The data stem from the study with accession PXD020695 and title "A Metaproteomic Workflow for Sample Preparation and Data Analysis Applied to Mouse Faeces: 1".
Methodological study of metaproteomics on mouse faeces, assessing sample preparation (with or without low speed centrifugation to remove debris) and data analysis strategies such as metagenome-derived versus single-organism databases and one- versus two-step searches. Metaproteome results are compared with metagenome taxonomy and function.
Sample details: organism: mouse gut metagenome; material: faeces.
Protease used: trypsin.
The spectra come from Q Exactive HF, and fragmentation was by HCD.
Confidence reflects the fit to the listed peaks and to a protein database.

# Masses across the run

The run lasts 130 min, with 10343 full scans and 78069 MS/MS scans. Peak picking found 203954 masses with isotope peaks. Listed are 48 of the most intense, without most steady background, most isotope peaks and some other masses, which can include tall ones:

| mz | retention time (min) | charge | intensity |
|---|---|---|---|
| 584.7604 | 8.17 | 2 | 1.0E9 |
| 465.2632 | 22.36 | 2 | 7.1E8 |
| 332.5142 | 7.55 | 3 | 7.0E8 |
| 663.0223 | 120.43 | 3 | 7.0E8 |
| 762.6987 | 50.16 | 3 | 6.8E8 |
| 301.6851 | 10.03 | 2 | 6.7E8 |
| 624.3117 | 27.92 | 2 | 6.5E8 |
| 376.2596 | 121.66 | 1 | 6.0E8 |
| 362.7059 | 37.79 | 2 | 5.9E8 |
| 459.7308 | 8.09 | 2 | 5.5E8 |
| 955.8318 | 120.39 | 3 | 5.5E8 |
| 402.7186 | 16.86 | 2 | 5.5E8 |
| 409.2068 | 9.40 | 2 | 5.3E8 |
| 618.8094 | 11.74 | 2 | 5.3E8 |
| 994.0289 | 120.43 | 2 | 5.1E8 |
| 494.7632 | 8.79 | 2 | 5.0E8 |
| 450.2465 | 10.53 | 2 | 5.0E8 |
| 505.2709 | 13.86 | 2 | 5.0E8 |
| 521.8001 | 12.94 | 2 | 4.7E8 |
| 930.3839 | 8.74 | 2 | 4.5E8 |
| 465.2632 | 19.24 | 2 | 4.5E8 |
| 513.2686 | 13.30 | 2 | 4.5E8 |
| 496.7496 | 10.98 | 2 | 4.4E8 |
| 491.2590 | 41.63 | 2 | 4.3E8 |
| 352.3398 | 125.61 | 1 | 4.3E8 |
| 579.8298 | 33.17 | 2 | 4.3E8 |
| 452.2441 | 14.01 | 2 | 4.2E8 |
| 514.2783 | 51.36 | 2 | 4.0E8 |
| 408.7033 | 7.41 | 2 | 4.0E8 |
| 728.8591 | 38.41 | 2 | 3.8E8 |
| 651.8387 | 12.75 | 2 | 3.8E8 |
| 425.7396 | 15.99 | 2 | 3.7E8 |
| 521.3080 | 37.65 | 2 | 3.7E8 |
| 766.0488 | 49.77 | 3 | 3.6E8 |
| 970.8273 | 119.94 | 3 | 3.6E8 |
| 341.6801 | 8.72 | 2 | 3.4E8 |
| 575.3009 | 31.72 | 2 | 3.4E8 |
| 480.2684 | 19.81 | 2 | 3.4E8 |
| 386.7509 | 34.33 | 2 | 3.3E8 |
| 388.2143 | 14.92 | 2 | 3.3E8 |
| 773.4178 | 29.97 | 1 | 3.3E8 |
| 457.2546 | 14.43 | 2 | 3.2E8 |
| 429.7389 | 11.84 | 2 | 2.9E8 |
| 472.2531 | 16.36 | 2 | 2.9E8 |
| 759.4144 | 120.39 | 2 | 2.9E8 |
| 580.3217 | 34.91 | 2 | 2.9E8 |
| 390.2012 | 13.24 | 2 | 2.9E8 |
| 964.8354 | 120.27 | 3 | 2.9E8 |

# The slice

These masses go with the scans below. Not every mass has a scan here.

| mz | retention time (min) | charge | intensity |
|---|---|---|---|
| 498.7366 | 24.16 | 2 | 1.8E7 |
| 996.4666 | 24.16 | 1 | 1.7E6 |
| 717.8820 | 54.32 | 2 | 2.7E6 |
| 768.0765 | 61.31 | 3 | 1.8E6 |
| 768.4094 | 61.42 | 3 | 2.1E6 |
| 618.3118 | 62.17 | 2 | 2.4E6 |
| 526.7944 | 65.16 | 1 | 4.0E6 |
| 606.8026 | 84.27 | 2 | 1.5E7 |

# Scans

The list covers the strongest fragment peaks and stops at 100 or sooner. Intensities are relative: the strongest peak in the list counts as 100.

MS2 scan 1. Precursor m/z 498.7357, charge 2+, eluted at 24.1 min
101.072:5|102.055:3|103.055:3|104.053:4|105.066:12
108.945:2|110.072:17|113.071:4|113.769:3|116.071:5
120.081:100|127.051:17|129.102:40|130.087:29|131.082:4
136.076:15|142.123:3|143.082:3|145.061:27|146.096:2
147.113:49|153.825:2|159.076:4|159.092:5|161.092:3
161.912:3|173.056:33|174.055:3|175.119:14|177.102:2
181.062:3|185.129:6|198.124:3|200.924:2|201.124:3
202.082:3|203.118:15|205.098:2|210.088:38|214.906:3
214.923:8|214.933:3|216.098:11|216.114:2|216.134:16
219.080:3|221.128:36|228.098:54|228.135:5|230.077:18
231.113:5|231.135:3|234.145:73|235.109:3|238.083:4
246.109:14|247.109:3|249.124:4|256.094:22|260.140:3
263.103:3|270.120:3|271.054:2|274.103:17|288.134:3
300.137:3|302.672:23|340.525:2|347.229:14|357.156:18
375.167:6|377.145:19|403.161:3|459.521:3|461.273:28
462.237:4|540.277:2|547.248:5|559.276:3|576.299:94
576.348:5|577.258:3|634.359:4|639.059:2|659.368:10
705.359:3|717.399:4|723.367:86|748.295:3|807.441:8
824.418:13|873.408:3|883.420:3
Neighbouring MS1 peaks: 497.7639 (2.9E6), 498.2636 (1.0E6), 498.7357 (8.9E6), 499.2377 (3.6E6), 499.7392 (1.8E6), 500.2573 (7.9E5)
Possible sequences:
1. DGTFDNLSK (confidence 99%)
Explained peaks:
120.081  immonium F
129.102  y1-H2O
130.087  y1-NH3
131.082  int(GT-CO)
145.061  a2
147.113  y1
159.076  int(GT)
173.056  b2
201.124  int(LS)
202.082  int(DN-CO)
216.134  y2-H2O
221.128  int(TF-CO)
228.135  int(NL)
230.077  int(DN)
231.113  int(TF-H2O)
234.145  y2
235.109  int(FD-CO)
246.109  a3
249.124  int(TF)
256.094  b3-H2O
263.103  int(FD)
274.103  b3
347.229  y3
377.145  int(FDN)
403.161  b4-H2O
461.273  y4
559.276  y5-NH3
576.299  y5
705.359  y6-H2O
723.367  y6
824.418  y7

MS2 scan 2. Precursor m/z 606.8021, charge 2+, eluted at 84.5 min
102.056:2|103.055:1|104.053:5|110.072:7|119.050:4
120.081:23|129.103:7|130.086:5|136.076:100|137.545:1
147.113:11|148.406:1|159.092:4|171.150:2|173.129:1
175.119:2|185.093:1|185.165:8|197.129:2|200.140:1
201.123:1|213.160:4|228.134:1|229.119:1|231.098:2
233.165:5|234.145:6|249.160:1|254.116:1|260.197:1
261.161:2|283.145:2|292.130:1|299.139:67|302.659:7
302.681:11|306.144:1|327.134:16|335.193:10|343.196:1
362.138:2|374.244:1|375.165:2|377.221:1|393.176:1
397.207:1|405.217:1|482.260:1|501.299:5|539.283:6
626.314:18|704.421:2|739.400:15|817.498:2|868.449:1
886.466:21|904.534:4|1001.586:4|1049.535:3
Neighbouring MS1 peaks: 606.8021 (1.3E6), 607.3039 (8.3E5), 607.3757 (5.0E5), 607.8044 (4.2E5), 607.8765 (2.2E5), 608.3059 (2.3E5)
Possible sequences:
1. YYFLSGFTSK (confidence 99%)
Explained peaks:
120.081  immonium F
129.103  y1-H2O
130.086  y1-NH3
136.076  immonium Y
147.113  y1
173.129  int(LS-CO)
201.123  int(LS)
233.165  int(FL-CO)
234.145  y2
261.161  int(FL)
292.130  int(SGF)
299.139  a2
306.144  int(GFT)
327.134  b2
335.193  y3
393.176  int(SGFT)
482.260  y4
539.283  y5
626.314  y6
739.400  y7
868.449  y8-H2O
886.466  y8
1049.535  y9

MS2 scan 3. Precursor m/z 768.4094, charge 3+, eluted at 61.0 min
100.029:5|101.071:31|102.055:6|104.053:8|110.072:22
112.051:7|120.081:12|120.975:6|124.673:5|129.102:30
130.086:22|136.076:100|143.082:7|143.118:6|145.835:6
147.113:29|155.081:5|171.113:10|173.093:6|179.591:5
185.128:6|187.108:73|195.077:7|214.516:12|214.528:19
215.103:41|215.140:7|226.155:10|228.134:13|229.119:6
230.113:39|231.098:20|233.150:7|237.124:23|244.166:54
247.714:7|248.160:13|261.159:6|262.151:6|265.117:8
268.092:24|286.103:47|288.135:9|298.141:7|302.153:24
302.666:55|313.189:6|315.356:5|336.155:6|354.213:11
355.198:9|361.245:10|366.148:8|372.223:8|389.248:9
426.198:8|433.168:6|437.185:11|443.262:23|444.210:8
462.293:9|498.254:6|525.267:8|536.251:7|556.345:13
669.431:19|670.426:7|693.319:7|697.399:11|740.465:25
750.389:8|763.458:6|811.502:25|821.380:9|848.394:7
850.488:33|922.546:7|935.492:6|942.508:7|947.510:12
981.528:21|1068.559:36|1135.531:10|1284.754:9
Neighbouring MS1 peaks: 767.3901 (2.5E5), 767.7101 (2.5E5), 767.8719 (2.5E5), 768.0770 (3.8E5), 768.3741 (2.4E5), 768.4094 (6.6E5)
Possible sequences:
1. DVTQVPTHEEVQQAALIAQPK as its M+1 isotope (confidence 95%)
Explained peaks:
101.071  immonium Q
102.055  immonium E
110.072  immonium H
129.102  y1-H2O
130.086  y1-NH3
147.113  y1
187.108  a2
215.103  b2
226.155  y2-H2O
244.166  y2
298.141  b3-H2O
313.189  int(IAQ)
354.213  y3-H2O
355.198  y3-NH3
372.223  y3
426.198  b4-H2O
443.262  y4
444.210  b4
525.267  b5-H2O
556.345  y5
669.431  y6
693.319  int(PTHEEV)
740.465  y7
811.502  y8
922.546  y9-NH3

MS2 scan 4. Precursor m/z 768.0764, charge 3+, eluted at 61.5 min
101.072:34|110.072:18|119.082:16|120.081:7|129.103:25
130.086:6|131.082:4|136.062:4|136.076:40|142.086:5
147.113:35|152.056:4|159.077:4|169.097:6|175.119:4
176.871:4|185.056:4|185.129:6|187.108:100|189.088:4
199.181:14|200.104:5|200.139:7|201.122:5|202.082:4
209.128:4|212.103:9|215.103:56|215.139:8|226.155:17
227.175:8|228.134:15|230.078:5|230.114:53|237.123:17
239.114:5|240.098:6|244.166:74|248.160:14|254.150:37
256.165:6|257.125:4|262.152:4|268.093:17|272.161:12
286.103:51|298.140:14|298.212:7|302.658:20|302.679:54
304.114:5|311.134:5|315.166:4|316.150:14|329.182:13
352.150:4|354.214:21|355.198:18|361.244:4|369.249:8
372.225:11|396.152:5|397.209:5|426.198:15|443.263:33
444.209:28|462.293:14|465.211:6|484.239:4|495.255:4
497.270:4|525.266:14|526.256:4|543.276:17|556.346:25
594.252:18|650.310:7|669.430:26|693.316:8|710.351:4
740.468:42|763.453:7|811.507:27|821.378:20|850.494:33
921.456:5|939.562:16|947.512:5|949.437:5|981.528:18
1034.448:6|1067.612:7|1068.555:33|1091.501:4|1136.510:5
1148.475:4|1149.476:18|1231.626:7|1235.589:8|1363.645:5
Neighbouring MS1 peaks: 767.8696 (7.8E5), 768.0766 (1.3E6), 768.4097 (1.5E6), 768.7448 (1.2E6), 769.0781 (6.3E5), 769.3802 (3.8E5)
Possible sequences:
1. DVTQVPTHEEVQQAALIAQPK (confidence 99%)
Explained peaks:
101.072  immonium Q
110.072  immonium H
129.103  y1-H2O
130.086  y1-NH3
147.113  y1
185.129  int(AL)
187.108  a2
199.181  int(LI-CO)
200.104  int(QA)
200.139  int(QV-CO)
201.122  int(VT)
212.103  int(TQ-H2O)
215.103  b2
226.155  y2-H2O
227.175  int(LI)
228.134  int(QV)
230.114  int(TQ)
239.114  int(TH)
244.166  y2
256.165  int(AAL)
257.125  int(QQ)
298.140  b3-H2O
298.212  int(ALI)
316.150  b3
329.182  int(VTQ)
354.214  y3-H2O
355.198  y3-NH3
369.249  int(AALI)
372.225  y3
396.152  int(HEE)
426.198  b4-H2O
443.263  y4
444.209  b4
465.211  int(PTHE)
525.266  b5-H2O
526.256  b5-NH3
543.276  b5
556.346  y5
594.252  int(PTHEE)
669.430  y6
693.316  int(PTHEEV)
740.468  y7
811.507  y8
939.562  y9
1067.612  y10
1136.510  b10
1235.589  b11
1363.645  b12

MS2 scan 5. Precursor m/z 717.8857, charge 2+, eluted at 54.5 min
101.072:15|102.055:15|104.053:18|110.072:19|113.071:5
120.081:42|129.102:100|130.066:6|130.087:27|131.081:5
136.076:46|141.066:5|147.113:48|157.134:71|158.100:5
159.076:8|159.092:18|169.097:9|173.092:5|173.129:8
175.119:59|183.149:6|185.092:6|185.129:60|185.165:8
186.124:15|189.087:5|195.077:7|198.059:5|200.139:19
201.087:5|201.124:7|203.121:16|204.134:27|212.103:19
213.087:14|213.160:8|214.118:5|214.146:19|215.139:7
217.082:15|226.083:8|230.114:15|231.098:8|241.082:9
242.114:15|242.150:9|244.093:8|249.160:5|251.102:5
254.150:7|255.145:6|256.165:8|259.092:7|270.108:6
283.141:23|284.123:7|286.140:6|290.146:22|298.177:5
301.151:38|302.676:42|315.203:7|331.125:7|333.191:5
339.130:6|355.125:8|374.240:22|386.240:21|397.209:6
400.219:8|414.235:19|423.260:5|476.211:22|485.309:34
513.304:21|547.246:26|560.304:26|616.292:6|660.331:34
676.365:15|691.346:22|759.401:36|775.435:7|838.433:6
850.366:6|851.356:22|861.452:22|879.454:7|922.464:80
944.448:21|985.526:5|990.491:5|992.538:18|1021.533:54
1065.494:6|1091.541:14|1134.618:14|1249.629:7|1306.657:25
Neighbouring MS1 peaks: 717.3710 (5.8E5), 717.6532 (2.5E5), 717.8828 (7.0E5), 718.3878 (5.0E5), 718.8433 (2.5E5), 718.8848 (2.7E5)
Possible sequences:
1. KGDIVYVLAGEDR (confidence 99%)
Explained peaks:
102.055  immonium E
136.076  immonium Y
169.097  b2-NH3
175.119  y1
186.124  b2
242.150  int(LAG)
283.141  b3-H2O
284.123  b3-NH3
286.140  int(GDI)
290.146  y2
301.151  b3
386.240  a4
397.209  b4-NH3
414.235  b4
476.211  y4
485.309  a5
513.304  b5
547.246  y5
660.331  y6
676.365  b6
759.401  y7
775.435  b7
922.464  y8
1021.533  y9
1134.618  y10
1306.657  y12

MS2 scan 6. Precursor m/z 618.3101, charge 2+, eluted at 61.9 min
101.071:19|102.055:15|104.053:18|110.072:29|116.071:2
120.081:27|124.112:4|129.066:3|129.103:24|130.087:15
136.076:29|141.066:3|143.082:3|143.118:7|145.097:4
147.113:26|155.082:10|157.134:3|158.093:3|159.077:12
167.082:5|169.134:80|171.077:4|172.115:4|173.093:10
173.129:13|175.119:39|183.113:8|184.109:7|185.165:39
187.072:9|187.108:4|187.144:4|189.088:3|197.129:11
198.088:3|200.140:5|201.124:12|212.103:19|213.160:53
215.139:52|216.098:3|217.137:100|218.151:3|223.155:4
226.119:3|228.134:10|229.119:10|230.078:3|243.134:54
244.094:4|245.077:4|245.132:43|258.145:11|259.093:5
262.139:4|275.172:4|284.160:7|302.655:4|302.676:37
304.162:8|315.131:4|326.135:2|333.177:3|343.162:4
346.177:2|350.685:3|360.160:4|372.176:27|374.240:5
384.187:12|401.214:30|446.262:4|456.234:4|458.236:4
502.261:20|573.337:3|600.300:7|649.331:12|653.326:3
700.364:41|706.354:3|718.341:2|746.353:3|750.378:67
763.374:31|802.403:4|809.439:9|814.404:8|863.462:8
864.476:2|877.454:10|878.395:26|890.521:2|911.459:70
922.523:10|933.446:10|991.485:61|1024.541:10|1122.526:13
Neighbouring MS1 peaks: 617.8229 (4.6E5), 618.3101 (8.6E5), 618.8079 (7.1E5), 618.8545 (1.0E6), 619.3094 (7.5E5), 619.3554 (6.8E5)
Possible sequences: unidentified

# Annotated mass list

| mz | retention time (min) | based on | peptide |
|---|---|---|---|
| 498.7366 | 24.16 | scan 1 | DGTFDNLSK |
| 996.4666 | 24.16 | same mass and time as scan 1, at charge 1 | DGTFDNLSK |
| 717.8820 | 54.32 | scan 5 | KGDIVYVLAGEDR |
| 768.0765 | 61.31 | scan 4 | DVTQVPTHEEVQQAALIAQPK |
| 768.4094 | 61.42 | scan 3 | DVTQVPTHEEVQQAALIAQPK as its M+1 isotope |
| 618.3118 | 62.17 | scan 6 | not assigned |
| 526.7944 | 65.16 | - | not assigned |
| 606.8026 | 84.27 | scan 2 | YYFLSGFTSK |